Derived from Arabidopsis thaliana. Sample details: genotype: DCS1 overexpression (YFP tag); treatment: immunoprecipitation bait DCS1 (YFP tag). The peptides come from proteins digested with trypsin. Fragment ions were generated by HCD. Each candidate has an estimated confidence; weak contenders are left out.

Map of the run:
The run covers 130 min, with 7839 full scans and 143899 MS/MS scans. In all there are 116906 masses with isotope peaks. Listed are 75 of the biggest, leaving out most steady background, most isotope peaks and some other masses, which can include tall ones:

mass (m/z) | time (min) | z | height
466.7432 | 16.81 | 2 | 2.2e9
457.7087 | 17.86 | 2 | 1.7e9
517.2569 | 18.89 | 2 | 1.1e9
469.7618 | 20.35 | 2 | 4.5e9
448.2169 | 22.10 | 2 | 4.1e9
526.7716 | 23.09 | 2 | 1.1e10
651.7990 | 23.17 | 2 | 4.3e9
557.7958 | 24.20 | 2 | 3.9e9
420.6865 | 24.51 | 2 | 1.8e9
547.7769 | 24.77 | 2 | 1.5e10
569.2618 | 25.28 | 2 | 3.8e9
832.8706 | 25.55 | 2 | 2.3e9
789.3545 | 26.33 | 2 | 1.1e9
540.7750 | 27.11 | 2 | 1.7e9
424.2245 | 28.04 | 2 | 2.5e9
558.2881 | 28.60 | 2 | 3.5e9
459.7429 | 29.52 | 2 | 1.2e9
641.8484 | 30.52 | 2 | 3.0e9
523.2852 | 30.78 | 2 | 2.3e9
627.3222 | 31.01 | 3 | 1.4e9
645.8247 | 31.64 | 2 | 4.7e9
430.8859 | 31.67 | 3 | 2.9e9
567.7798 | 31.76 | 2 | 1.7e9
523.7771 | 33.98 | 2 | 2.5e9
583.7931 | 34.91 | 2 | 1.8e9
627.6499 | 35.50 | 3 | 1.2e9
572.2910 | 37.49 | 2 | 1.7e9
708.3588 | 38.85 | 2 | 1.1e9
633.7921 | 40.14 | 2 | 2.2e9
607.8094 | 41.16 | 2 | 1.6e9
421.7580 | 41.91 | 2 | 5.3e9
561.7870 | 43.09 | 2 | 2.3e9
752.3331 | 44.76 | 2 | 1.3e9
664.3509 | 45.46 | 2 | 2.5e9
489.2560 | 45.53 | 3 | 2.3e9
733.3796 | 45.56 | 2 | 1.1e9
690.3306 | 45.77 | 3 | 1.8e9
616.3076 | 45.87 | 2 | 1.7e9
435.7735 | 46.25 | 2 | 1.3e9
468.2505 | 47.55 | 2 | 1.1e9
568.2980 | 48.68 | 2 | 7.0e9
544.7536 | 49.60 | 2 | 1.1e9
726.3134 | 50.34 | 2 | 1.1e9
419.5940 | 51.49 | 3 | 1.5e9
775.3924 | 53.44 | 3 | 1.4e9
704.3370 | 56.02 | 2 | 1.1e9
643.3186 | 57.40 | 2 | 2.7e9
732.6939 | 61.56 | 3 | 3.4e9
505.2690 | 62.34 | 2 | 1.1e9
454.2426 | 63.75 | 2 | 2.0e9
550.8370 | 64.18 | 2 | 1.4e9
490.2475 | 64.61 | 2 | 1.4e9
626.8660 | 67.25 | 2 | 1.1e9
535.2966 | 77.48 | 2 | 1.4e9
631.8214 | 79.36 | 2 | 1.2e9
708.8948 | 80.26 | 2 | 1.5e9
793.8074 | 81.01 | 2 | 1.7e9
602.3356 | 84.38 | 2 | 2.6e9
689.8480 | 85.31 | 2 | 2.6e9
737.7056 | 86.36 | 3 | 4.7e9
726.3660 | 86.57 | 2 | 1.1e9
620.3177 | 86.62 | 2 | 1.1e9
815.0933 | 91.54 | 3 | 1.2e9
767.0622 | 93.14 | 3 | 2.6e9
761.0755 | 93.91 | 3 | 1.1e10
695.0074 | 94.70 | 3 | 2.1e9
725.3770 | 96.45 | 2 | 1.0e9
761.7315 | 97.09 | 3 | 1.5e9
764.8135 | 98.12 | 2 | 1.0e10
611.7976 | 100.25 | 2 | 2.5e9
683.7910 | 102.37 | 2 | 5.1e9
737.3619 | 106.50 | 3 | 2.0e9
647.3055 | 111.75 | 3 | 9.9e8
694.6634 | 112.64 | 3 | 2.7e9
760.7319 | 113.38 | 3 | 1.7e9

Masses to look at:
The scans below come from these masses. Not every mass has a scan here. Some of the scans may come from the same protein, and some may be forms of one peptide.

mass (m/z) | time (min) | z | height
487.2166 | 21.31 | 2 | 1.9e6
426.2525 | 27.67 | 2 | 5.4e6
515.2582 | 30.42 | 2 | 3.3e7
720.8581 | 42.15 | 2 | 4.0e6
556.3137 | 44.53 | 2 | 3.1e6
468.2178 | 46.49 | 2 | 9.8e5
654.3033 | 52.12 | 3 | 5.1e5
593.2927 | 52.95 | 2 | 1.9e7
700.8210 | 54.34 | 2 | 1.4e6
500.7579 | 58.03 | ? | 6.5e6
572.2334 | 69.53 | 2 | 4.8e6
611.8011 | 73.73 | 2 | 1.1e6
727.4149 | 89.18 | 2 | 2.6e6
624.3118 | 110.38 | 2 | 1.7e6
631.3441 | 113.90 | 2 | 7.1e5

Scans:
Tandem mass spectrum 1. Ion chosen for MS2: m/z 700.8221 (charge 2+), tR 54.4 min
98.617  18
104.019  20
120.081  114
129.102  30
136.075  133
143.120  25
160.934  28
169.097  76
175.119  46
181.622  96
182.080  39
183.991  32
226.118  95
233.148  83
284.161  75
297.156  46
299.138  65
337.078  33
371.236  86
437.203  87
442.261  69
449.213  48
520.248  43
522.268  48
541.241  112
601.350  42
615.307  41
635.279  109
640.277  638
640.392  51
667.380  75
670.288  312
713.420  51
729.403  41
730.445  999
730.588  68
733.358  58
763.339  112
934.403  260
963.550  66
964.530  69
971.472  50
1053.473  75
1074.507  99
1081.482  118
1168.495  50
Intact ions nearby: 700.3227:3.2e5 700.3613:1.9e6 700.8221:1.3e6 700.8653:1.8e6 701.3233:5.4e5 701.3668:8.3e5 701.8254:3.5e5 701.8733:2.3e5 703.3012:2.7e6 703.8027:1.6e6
Leading candidate: RYEADQGNFSTL (98%)
Source protein: Retinal-binding protein (TOPTELOMERE.1, F4K7W6)
Fragment annotation:
98.617  18 (unassigned)
104.019  20 (unassigned)
120.081  114 (imm F)
129.102  30 (unassigned)
136.075  133 (imm Y)
143.120  25 (unassigned)
160.934  28 (unassigned)
169.097  76 (unassigned)
175.119  46 (unassigned)
181.622  96 (unassigned)
182.080  39 (unassigned)
183.991  32 (unassigned)
226.118  95 (unassigned)
233.148  83 (y2)
284.161  75 (unassigned)
297.156  46 (unassigned)
299.138  65 (unassigned)
337.078  33 (unassigned)
371.236  86 (unassigned)
437.203  87 (unassigned)
442.261  69 (unassigned)
449.213  48 (b3)
520.248  43 (b4)
522.268  48 (unassigned)
541.241  112 (b9^2+)
601.350  42 (unassigned)
615.307  41 (unassigned)
635.279  109 (b5)
640.277  638 (unassigned)
640.392  51 (unassigned)
667.380  75 (unassigned)
670.288  312 (unassigned)
713.420  51 (unassigned)
729.403  41 (unassigned)
730.445  999 (unassigned)
730.588  68 (unassigned)
733.358  58 (unassigned)
763.339  112 (b6)
934.403  260 (b8)
963.550  66 (unassigned)
964.530  69 (unassigned)
971.472  50 (unassigned)
1053.473  75 (a9)
1074.507  99 (unassigned)
1081.482  118 (b9)
1168.495  50 (b10)

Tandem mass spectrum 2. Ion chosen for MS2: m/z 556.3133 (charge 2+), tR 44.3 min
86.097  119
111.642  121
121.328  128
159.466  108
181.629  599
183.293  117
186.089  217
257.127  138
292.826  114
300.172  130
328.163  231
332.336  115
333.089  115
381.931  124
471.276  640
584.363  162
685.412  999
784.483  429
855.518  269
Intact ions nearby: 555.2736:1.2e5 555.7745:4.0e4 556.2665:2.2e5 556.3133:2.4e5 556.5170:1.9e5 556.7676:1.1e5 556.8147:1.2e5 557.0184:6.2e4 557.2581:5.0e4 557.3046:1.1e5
Leading candidate: GAGAAVTLPAAGR (99%)
Source protein: Oxalate--CoA ligase (AAE3, Q9SMT7)
Fragment annotation:
86.097  119 (imm L/I)
111.642  121 (unassigned)
121.328  128 (unassigned)
159.466  108 (unassigned)
181.629  599 (unassigned)
183.293  117 (unassigned)
186.089  217 (b3)
257.127  138 (b4)
292.826  114 (unassigned)
300.172  130 (a5)
328.163  231 (b5)
332.336  115 (unassigned)
333.089  115 (unassigned)
381.931  124 (unassigned)
471.276  640 (y5)
584.363  162 (y6)
685.412  999 (y7)
784.483  429 (y8)
855.518  269 (y9)

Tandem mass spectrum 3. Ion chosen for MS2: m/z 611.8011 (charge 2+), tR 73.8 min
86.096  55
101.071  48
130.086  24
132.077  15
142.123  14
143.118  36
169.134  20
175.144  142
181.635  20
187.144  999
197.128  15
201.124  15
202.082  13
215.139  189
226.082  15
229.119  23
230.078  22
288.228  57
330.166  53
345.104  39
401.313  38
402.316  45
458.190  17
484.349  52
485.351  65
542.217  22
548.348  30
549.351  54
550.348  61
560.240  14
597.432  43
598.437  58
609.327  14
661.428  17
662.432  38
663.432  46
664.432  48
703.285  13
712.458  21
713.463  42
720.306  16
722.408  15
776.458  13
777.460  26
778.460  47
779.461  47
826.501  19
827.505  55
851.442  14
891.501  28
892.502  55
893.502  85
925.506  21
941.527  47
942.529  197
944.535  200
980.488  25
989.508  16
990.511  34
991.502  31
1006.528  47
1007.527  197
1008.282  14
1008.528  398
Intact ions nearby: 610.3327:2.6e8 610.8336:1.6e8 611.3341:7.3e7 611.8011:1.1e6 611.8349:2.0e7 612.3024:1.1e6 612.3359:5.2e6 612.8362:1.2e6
Leading candidate: NQEELDSIFK (65%)
Source protein: 5-formyltetrahydrofolate cyclo-ligase, mitochondrial (5FCL, Q8L539), if the peptide is right
Fragment annotation:
86.096  55 (imm L/I)
101.071  48 (imm Q)
130.086  24 (y1-NH3)
132.077  15 (unassigned)
142.123  14 (unassigned)
143.118  36 (unassigned)
169.134  20 (unassigned)
175.144  142 (unassigned)
181.635  20 (unassigned)
187.144  999 (unassigned)
197.128  15 (unassigned)
201.124  15 (unassigned)
202.082  13 (unassigned)
215.139  189 (unassigned)
226.082  15 (b2-NH3)
229.119  23 (unassigned)
230.078  22 (unassigned)
288.228  57 (unassigned)
330.166  53 (unassigned)
345.104  39 (unassigned)
401.313  38 (unassigned)
402.316  45 (unassigned)
458.190  17 (unassigned)
484.349  52 (unassigned)
485.351  65 (unassigned)
542.217  22 (unassigned)
548.348  30 (unassigned)
549.351  54 (unassigned)
550.348  61 (unassigned)
560.240  14 (unassigned)
597.432  43 (unassigned)
598.437  58 (unassigned)
609.327  14 (y5)
661.428  17 (unassigned)
662.432  38 (unassigned)
663.432  46 (unassigned)
664.432  48 (unassigned)
703.285  13 (unassigned)
712.458  21 (unassigned)
713.463  42 (unassigned)
720.306  16 (unassigned)
722.408  15 (y6)
776.458  13 (unassigned)
777.460  26 (unassigned)
778.460  47 (unassigned)
779.461  47 (unassigned)
826.501  19 (unassigned)
827.505  55 (unassigned)
851.442  14 (y7)
891.501  28 (unassigned)
892.502  55 (unassigned)
893.502  85 (unassigned)
925.506  21 (unassigned)
941.527  47 (unassigned)
942.529  197 (unassigned)
944.535  200 (unassigned)
980.488  25 (y8)
989.508  16 (unassigned)
990.511  34 (unassigned)
991.502  31 (unassigned)
1006.528  47 (unassigned)
1007.527  197 (unassigned)
1008.282  14 (unassigned)
1008.528  398 (unassigned)

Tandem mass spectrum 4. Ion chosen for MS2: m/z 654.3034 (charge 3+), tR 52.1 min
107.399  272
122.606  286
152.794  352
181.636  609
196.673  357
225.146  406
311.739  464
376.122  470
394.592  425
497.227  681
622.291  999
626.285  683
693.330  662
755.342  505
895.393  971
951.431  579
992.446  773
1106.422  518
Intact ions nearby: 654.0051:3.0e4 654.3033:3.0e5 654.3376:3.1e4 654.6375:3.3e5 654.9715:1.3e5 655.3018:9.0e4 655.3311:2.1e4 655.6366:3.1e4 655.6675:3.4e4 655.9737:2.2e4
Leading candidate: SSTNHVELTPSDAGFQDR (90%)
Source protein: Replication factor C subunit 3 (RFC3, Q8VXX4)
Fragment annotation:
107.399  272 (unassigned)
122.606  286 (unassigned)
152.794  352 (unassigned)
181.636  609 (unassigned)
196.673  357 (unassigned)
225.146  406 (unassigned)
311.739  464 (unassigned)
376.122  470 (unassigned)
394.592  425 (unassigned)
497.227  681 (unassigned)
622.291  999 (y5)
626.285  683 (b6)
693.330  662 (y6)
755.342  505 (b7)
895.393  971 (y8)
951.431  579 (unassigned)
992.446  773 (y9)
1106.422  518 (unassigned)

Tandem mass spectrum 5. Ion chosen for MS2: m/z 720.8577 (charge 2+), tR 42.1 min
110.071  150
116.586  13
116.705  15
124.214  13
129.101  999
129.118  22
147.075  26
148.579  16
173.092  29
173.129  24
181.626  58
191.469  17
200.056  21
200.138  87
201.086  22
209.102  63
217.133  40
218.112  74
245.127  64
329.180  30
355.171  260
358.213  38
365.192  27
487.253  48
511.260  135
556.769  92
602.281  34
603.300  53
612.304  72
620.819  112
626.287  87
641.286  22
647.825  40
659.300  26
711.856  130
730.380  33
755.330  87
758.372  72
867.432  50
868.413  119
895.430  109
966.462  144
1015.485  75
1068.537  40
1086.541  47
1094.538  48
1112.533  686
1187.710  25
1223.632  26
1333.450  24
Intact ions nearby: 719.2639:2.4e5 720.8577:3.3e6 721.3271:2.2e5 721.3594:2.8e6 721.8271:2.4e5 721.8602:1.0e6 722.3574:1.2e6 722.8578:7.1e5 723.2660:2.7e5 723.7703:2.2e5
Leading candidate: none found

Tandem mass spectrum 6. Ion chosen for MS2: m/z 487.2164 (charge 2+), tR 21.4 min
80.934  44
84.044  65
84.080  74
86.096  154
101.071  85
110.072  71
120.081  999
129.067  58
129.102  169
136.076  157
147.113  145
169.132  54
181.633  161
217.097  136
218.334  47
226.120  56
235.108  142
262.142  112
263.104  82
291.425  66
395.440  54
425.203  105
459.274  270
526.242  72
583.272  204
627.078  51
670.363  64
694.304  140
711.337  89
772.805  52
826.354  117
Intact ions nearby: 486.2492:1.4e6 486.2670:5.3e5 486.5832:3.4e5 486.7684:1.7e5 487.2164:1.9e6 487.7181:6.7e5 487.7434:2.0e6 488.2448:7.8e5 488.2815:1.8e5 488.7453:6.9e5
Leading candidate: FDQGTYDK (99%)
Source protein: Small ribosomal subunit protein eS25y (RPS25B, Q9SIK2)
Fragment annotation:
80.934  44 (unassigned)
84.044  65 (imm Q-NH3)
84.080  74 (imm K-NH3)
86.096  154 (unassigned)
101.071  85 (imm Q)
110.072  71 (unassigned)
120.081  999 (imm F)
129.067  58 (unassigned)
129.102  169 (y1-H2O)
136.076  157 (imm Y)
147.113  145 (y1)
169.132  54 (unassigned)
181.633  161 (unassigned)
217.097  136 (unassigned)
218.334  47 (unassigned)
226.120  56 (unassigned)
235.108  142 (a2)
262.142  112 (y2)
263.104  82 (b2)
291.425  66 (unassigned)
395.440  54 (unassigned)
425.203  105 (y3)
459.274  270 (unassigned)
526.242  72 (y4)
583.272  204 (y5)
627.078  51 (unassigned)
670.363  64 (unassigned)
694.304  140 (y6-NH3)
711.337  89 (y6)
772.805  52 (unassigned)
826.354  117 (y7)

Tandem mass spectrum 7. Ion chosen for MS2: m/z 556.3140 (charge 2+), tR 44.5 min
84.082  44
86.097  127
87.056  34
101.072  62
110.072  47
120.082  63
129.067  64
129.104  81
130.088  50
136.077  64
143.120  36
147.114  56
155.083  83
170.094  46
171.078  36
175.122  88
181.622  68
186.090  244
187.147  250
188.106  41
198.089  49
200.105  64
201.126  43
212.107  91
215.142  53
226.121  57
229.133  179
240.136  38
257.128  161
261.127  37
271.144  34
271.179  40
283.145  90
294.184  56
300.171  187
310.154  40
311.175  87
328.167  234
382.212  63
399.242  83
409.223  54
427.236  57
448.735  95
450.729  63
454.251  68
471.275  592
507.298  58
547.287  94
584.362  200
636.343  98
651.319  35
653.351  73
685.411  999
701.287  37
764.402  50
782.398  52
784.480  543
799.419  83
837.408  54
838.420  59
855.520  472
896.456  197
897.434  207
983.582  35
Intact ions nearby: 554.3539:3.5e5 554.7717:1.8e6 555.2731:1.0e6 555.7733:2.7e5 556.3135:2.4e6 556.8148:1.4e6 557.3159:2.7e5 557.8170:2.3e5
Same precursor as scan 2 and at about the same time. Shared peaks include scan 2's b3, b4, b5, y5, y6, y7, y8 and y9.
Leading candidate: GAGAAVTLPAAGR (99%)
Source protein: Oxalate--CoA ligase (AAE3, Q9SMT7)
Fragment annotation:
84.082  44 (unassigned)
86.097  127 (imm L/I)
87.056  34 (unassigned)
101.072  62 (a2)
110.072  47 (unassigned)
120.082  63 (unassigned)
129.067  64 (b2)
129.104  81 (unassigned)
130.088  50 (unassigned)
136.077  64 (unassigned)
143.120  36 (unassigned)
147.114  56 (unassigned)
155.083  83 (unassigned)
170.094  46 (unassigned)
171.078  36 (unassigned)
175.122  88 (y1)
181.622  68 (unassigned)
186.090  244 (b3)
187.147  250 (int(TL-CO))
188.106  41 (unassigned)
198.089  49 (unassigned)
200.105  64 (int(AGA))
201.126  43 (int(VT))
212.107  91 (unassigned)
215.142  53 (int(TL))
226.121  57 (unassigned)
229.133  179 (a4)
240.136  38 (int(PAA))
257.128  161 (b4)
261.127  37 (unassigned)
271.144  34 (int(AGAA))
271.179  40 (unassigned)
283.145  90 (unassigned)
294.184  56 (unassigned)
300.171  187 (a5)
310.154  40 (b5-H2O)
311.175  87 (unassigned)
328.167  234 (b5)
382.212  63 (unassigned)
399.242  83 (a6)
409.223  54 (b6-H2O)
427.236  57 (b6)
448.735  95 (unassigned)
450.729  63 (unassigned)
454.251  68 (y5-NH3)
471.275  592 (y5)
507.298  58 (unassigned)
547.287  94 (unassigned)
584.362  200 (y6)
636.343  98 (unassigned)
651.319  35 (unassigned)
653.351  73 (unassigned)
685.411  999 (y7)
701.287  37 (unassigned)
764.402  50 (unassigned)
782.398  52 (unassigned)
784.480  543 (y8)
799.419  83 (unassigned)
837.408  54 (unassigned)
838.420  59 (unassigned)
855.520  472 (y9)
896.456  197 (unassigned)
897.434  207 (unassigned)
983.582  35 (y11)

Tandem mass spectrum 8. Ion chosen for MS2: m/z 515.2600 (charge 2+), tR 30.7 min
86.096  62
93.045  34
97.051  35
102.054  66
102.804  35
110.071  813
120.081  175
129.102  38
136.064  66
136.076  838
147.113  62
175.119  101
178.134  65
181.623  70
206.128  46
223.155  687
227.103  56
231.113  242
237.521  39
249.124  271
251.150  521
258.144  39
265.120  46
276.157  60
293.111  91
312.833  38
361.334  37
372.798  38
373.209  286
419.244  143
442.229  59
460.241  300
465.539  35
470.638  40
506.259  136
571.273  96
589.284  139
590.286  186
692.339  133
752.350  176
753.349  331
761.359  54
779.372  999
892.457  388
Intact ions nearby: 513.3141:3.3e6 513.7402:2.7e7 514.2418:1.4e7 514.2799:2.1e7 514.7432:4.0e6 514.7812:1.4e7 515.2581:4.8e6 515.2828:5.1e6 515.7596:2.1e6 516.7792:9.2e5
Leading candidate: unidentified

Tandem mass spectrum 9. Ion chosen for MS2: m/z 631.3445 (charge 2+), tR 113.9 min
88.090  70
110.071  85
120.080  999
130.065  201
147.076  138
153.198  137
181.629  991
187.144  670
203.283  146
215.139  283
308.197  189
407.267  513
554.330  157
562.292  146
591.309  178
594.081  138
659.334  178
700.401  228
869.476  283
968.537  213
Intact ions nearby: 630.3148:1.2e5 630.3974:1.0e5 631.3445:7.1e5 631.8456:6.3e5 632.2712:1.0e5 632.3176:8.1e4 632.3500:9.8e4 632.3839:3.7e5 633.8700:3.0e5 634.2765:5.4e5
Leading candidate: TIEAFPPIVFAG (99%)
Source protein: Phospho-2-dehydro-3-deoxyheptonate aldolase 1, chloroplastic (DHS1, P29976)
Fragment annotation:
88.090  70 (unassigned)
110.071  85 (unassigned)
120.080  999 (imm F)
130.065  201 (unassigned)
147.076  138 (y2)
153.198  137 (unassigned)
181.629  991 (unassigned)
187.144  670 (a2)
203.283  146 (unassigned)
215.139  283 (b2)
308.197  189 (int(PPI))
407.267  513 (int(PPIV))
554.330  157 (int(PPIVF))
562.292  146 (b5)
591.309  178 (unassigned)
594.081  138 (unassigned)
659.334  178 (b6)
700.401  228 (y7)
869.476  283 (b8)
968.537  213 (b9)

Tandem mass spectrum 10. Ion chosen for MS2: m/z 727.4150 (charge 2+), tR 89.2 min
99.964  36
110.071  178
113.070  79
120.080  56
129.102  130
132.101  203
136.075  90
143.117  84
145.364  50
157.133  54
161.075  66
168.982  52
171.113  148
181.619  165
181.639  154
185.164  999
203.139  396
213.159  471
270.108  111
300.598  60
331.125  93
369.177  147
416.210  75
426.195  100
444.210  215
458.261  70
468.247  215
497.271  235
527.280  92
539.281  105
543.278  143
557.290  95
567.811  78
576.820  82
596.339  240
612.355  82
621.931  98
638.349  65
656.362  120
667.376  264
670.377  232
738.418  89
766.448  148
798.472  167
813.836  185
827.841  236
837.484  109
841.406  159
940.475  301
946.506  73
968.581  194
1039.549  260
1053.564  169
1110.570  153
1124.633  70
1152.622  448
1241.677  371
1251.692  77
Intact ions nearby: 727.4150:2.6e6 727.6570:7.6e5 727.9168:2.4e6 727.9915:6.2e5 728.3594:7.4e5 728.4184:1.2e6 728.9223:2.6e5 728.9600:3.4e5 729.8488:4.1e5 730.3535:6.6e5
Leading candidate: LVSDAGIKPGDVVAL (99%)
Source protein: Oxalate--CoA ligase (AAE3, Q9SMT7)
Fragment annotation:
99.964  36 (unassigned)
110.071  178 (unassigned)
113.070  79 (unassigned)
120.080  56 (unassigned)
129.102  130 (unassigned)
132.101  203 (y1)
136.075  90 (unassigned)
143.117  84 (int(GI-CO))
145.364  50 (unassigned)
157.133  54 (unassigned)
161.075  66 (unassigned)
168.982  52 (unassigned)
171.113  148 (int(GI))
181.619  165 (unassigned)
181.639  154 (unassigned)
185.164  999 (a2)
203.139  396 (y2)
213.159  471 (b2)
270.108  111 (int(PGD))
300.598  60 (unassigned)
331.125  93 (int(SDAG))
369.177  147 (int(PGDV))
416.210  75 (unassigned)
426.195  100 (unassigned)
444.210  215 (unassigned)
458.261  70 (unassigned)
468.247  215 (b5-H2O)
497.271  235 (unassigned)
527.280  92 (b11^2+)
539.281  105 (int(PGDVVA))
543.278  143 (b6)
557.290  95 (unassigned)
567.811  78 (b12-H2O^2+)
576.820  82 (b12^2+)
596.339  240 (unassigned)
612.355  82 (unassigned)
621.931  98 (unassigned)
638.349  65 (b7-H2O)
656.362  120 (b7)
667.376  264 (unassigned)
670.377  232 (y7)
738.418  89 (unassigned)
766.448  148 (b8-H2O)
798.472  167 (y8)
813.836  185 (unassigned)
827.841  236 (unassigned)
837.484  109 (unassigned)
841.406  159 (unassigned)
940.475  301 (unassigned)
946.506  73 (unassigned)
968.581  194 (y10)
1039.549  260 (unassigned)
1053.564  169 (b11)
1110.570  153 (unassigned)
1124.633  70 (a12)
1152.622  448 (b12)
1241.677  371 (y13)
1251.692  77 (b13)

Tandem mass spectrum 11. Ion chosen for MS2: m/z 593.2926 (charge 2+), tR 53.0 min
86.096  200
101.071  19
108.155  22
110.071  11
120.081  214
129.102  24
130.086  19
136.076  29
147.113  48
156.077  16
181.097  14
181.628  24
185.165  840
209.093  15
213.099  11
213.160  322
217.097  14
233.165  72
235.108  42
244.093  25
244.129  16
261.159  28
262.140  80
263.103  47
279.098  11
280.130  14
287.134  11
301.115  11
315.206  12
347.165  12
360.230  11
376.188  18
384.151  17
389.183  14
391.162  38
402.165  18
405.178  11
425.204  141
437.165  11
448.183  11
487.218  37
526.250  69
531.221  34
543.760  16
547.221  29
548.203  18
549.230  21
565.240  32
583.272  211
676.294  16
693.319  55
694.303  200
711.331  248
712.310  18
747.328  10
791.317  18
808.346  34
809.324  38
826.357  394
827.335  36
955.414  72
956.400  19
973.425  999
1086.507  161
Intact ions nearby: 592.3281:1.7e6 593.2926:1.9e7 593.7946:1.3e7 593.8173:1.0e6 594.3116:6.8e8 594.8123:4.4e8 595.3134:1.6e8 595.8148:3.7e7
Relative to scan 6, the neutral mass is about 212.15 Da heavier. The peaks in common include scan 6's y1, y2, y3, y4, y5, y6 and y7.
Leading candidate: VLFDQGTYDK (99%)
Source protein: Small ribosomal subunit protein eS25y (RPS25B, Q9SIK2)
Fragment annotation:
86.096  200 (imm L/I)
101.071  19 (imm Q)
108.155  22 (unassigned)
110.071  11 (unassigned)
120.081  214 (imm F)
129.102  24 (y1-H2O)
130.086  19 (y1-NH3)
136.076  29 (imm Y)
147.113  48 (y1)
156.077  16 (unassigned)
181.097  14 (unassigned)
181.628  24 (unassigned)
185.165  840 (a2)
209.093  15 (unassigned)
213.099  11 (unassigned)
213.160  322 (b2)
217.097  14 (unassigned)
233.165  72 (int(LF-CO))
235.108  42 (int(FD-CO))
244.093  25 (int(DQ))
244.129  16 (y2-H2O)
261.159  28 (int(LF))
262.140  80 (y2)
263.103  47 (int(FD))
279.098  11 (int(YD))
280.130  14 (unassigned)
287.134  11 (int(QGT))
301.115  11 (int(DQG))
315.206  12 (unassigned)
347.165  12 (y6-H2O^2+)
360.230  11 (b3)
376.188  18 (int(LFD))
384.151  17 (unassigned)
389.183  14 (unassigned)
391.162  38 (int(FDQ))
402.165  18 (int(DQGT))
405.178  11 (unassigned)
425.204  141 (y3)
437.165  11 (int(GTYD))
448.183  11 (int(FDQG))
487.218  37 (y8^2+)
526.250  69 (y4)
531.221  34 (unassigned)
543.760  16 (y9^2+)
547.221  29 (unassigned)
548.203  18 (unassigned)
549.230  21 (unassigned)
565.240  32 (unassigned)
583.272  211 (y5)
676.294  16 (unassigned)
693.319  55 (y6-H2O)
694.303  200 (y6-NH3)
711.331  248 (y6)
712.310  18 (unassigned)
747.328  10 (unassigned)
791.317  18 (unassigned)
808.346  34 (y7-H2O)
809.324  38 (y7-NH3)
826.357  394 (y7)
827.335  36 (unassigned)
955.414  72 (y8-H2O)
956.400  19 (y8-NH3)
973.425  999 (y8)
1086.507  161 (y9)

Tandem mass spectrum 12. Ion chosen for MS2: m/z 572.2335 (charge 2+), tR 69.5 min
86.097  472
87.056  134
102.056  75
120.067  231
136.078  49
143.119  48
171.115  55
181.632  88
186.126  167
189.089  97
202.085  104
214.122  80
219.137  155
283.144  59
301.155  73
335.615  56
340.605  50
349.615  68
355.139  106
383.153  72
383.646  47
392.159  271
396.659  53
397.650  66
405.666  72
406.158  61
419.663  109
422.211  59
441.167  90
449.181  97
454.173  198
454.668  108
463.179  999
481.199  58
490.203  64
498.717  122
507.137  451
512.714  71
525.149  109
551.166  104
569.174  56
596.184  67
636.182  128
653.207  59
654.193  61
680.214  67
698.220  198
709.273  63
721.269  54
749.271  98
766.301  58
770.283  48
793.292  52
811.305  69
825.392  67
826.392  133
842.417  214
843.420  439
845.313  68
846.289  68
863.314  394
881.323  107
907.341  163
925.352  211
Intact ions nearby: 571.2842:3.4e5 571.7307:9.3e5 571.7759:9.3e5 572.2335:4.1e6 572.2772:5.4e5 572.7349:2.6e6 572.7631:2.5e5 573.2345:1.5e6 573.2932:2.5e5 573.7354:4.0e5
Leading candidate: no confident match

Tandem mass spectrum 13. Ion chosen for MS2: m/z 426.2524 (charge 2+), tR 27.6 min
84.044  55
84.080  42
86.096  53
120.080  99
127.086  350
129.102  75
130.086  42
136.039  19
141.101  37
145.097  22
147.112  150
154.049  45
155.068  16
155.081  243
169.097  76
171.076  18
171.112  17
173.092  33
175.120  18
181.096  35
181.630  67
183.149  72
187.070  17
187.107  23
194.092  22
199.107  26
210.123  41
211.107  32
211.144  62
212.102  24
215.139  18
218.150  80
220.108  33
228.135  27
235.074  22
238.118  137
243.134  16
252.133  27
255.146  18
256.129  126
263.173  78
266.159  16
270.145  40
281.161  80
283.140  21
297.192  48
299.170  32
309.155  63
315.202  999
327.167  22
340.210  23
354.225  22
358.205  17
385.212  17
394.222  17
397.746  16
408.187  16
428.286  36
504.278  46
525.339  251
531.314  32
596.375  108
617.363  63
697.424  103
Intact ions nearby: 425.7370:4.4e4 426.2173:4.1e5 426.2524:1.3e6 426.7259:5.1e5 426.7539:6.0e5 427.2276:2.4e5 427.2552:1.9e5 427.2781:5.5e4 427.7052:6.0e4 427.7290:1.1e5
Leading candidate: GPTAPIPAK (99%)
Source protein: Photosystem II repair protein PSB27-H1, chloroplastic (PSB27-1, Q9LR64)
Fragment annotation:
84.044  55 (unassigned)
84.080  42 (imm K-NH3)
86.096  53 (imm L/I)
120.080  99 (unassigned)
127.086  350 (a2)
129.102  75 (y1-H2O)
130.086  42 (y1-NH3)
136.039  19 (unassigned)
141.101  37 (int(AP-CO))
145.097  22 (int(TA-CO))
147.112  150 (y1)
154.049  45 (unassigned)
155.068  16 (unassigned)
155.081  243 (b2)
169.097  76 (int(AP))
171.076  18 (unassigned)
171.112  17 (int(PT-CO))
173.092  33 (int(TA))
175.120  18 (unassigned)
181.096  35 (int(PT-H2O))
181.630  67 (unassigned)
183.149  72 (int(PI-CO))
187.070  17 (unassigned)
187.107  23 (unassigned)
194.092  22 (unassigned)
199.107  26 (int(PT))
210.123  41 (unassigned)
211.107  32 (unassigned)
211.144  62 (int(PI))
212.102  24 (unassigned)
215.139  18 (unassigned)
218.150  80 (y2)
220.108  33 (unassigned)
228.135  27 (a3)
235.074  22 (unassigned)
238.118  137 (b3-H2O)
243.134  16 (unassigned)
252.133  27 (int(PTA-H2O))
255.146  18 (unassigned)
256.129  126 (b3)
263.173  78 (y5^2+)
266.159  16 (unassigned)
270.145  40 (int(PTA))
281.161  80 (unassigned)
283.140  21 (unassigned)
297.192  48 (y3-H2O)
299.170  32 (a4)
309.155  63 (b4-H2O)
315.202  999 (y3)
327.167  22 (b4)
340.210  23 (y7-H2O^2+)
354.225  22 (unassigned)
358.205  17 (unassigned)
385.212  17 (unassigned)
394.222  17 (unassigned)
397.746  16 (y8^2+)
408.187  16 (unassigned)
428.286  36 (y4)
504.278  46 (unassigned)
525.339  251 (y5)
531.314  32 (unassigned)
596.375  108 (y6)
617.363  63 (unassigned)
697.424  103 (y7)

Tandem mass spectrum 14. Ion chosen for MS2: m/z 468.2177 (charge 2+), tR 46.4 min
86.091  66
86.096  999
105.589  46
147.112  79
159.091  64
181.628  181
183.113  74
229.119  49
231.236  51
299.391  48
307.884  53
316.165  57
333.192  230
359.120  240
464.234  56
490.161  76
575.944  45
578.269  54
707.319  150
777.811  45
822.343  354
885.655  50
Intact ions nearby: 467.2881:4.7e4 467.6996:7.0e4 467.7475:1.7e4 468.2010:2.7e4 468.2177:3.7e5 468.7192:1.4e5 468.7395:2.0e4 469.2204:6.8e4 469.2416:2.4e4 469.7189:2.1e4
Leading candidate: IDENMWK (99%)
Source protein: Retinal-binding protein (TOPTELOMERE.1, F4K7W6)
Fragment annotation:
86.091  66 (unassigned)
86.096  999 (imm L/I)
105.589  46 (unassigned)
147.112  79 (y1)
159.091  64 (imm W)
181.628  181 (unassigned)
183.113  74 (unassigned)
229.119  49 (b2)
231.236  51 (unassigned)
299.391  48 (unassigned)
307.884  53 (unassigned)
316.165  57 (y2-NH3)
333.192  230 (y2)
359.120  240 (int(DEN))
464.234  56 (y3)
490.161  76 (int(DENM))
575.944  45 (unassigned)
578.269  54 (y4)
707.319  150 (y5)
777.811  45 (unassigned)
822.343  354 (y6)
885.655  50 (unassigned)

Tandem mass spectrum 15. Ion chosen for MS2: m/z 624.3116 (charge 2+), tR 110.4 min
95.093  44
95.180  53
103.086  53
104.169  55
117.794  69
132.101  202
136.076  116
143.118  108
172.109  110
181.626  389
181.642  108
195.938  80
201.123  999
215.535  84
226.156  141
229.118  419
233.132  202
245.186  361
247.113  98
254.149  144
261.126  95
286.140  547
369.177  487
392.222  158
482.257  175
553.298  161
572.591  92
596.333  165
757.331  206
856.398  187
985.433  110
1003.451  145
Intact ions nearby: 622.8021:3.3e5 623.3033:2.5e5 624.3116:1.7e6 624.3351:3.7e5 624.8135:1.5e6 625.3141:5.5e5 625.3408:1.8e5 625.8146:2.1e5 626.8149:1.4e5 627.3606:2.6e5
Leading candidate: DLGINDEVM(+15.99)LL (99%)
Source protein: Peroxiredoxin-2E, chloroplastic (PRXIIE, Q949U7)
Fragment annotation:
95.093  44 (unassigned)
95.180  53 (unassigned)
103.086  53 (unassigned)
104.169  55 (unassigned)
117.794  69 (unassigned)
132.101  202 (y1)
136.076  116 (unassigned)
143.118  108 (unassigned)
172.109  110 (unassigned)
181.626  389 (unassigned)
181.642  108 (unassigned)
195.938  80 (unassigned)
201.123  999 (a2)
215.535  84 (unassigned)
226.156  141 (unassigned)
229.118  419 (b2)
233.132  202 (int(M(+15.99)L-CO))
245.186  361 (y2)
247.113  98 (int(VM(+15.99)))
254.149  144 (unassigned)
261.126  95 (int(M(+15.99)L))
286.140  547 (b3)
369.177  487 (unassigned)
392.222  158 (y3)
482.257  175 (unassigned)
553.298  161 (unassigned)
572.591  92 (unassigned)
596.333  165 (unassigned)
757.331  206 (b7)
856.398  187 (b8)
985.433  110 (b9-H2O)
1003.451  145 (b9)

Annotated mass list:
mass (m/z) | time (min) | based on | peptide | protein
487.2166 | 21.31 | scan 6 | FDQGTYDK | RPS25B
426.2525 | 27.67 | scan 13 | GPTAPIPAK | PSB27-1
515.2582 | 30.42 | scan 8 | unlabelled | -
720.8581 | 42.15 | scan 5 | unlabelled | -
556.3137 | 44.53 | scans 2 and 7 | GAGAAVTLPAAGR | AAE3
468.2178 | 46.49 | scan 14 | IDENMWK | TOPTELOMERE.1
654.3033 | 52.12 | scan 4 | SSTNHVELTPSDAGFQDR | RFC3
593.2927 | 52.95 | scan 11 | VLFDQGTYDK | RPS25B
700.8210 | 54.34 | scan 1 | RYEADQGNFSTL | TOPTELOMERE.1
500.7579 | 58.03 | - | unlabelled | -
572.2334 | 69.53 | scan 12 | unlabelled | -
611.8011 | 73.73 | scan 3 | NQEELDSIFK (uncertain) | 5FCL, if the peptide is right
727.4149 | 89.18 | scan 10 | LVSDAGIKPGDVVAL | AAE3
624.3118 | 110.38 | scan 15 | DLGINDEVM(+15.99)LL | PRXIIE
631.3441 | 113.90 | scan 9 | TIEAFPPIVFAG | DHS1

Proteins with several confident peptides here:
- Scans 1 and 14: 2 peptides of Retinal-binding protein (TOPTELOMERE.1, F4K7W6). These scans cover residues 70-76 and 426-437 of its 479 residues.
- Scans 2, 7 and 10: 2 peptides of Oxalate--CoA ligase (AAE3, Q9SMT7). These scans cover residues 47-61 and 227-239 of its 514 residues.
- Scans 6 and 11: 2 peptides of Small ribosomal subunit protein eS25y (RPS25B, Q9SIK2). These scans cover residues 41-50 of its 108 residues.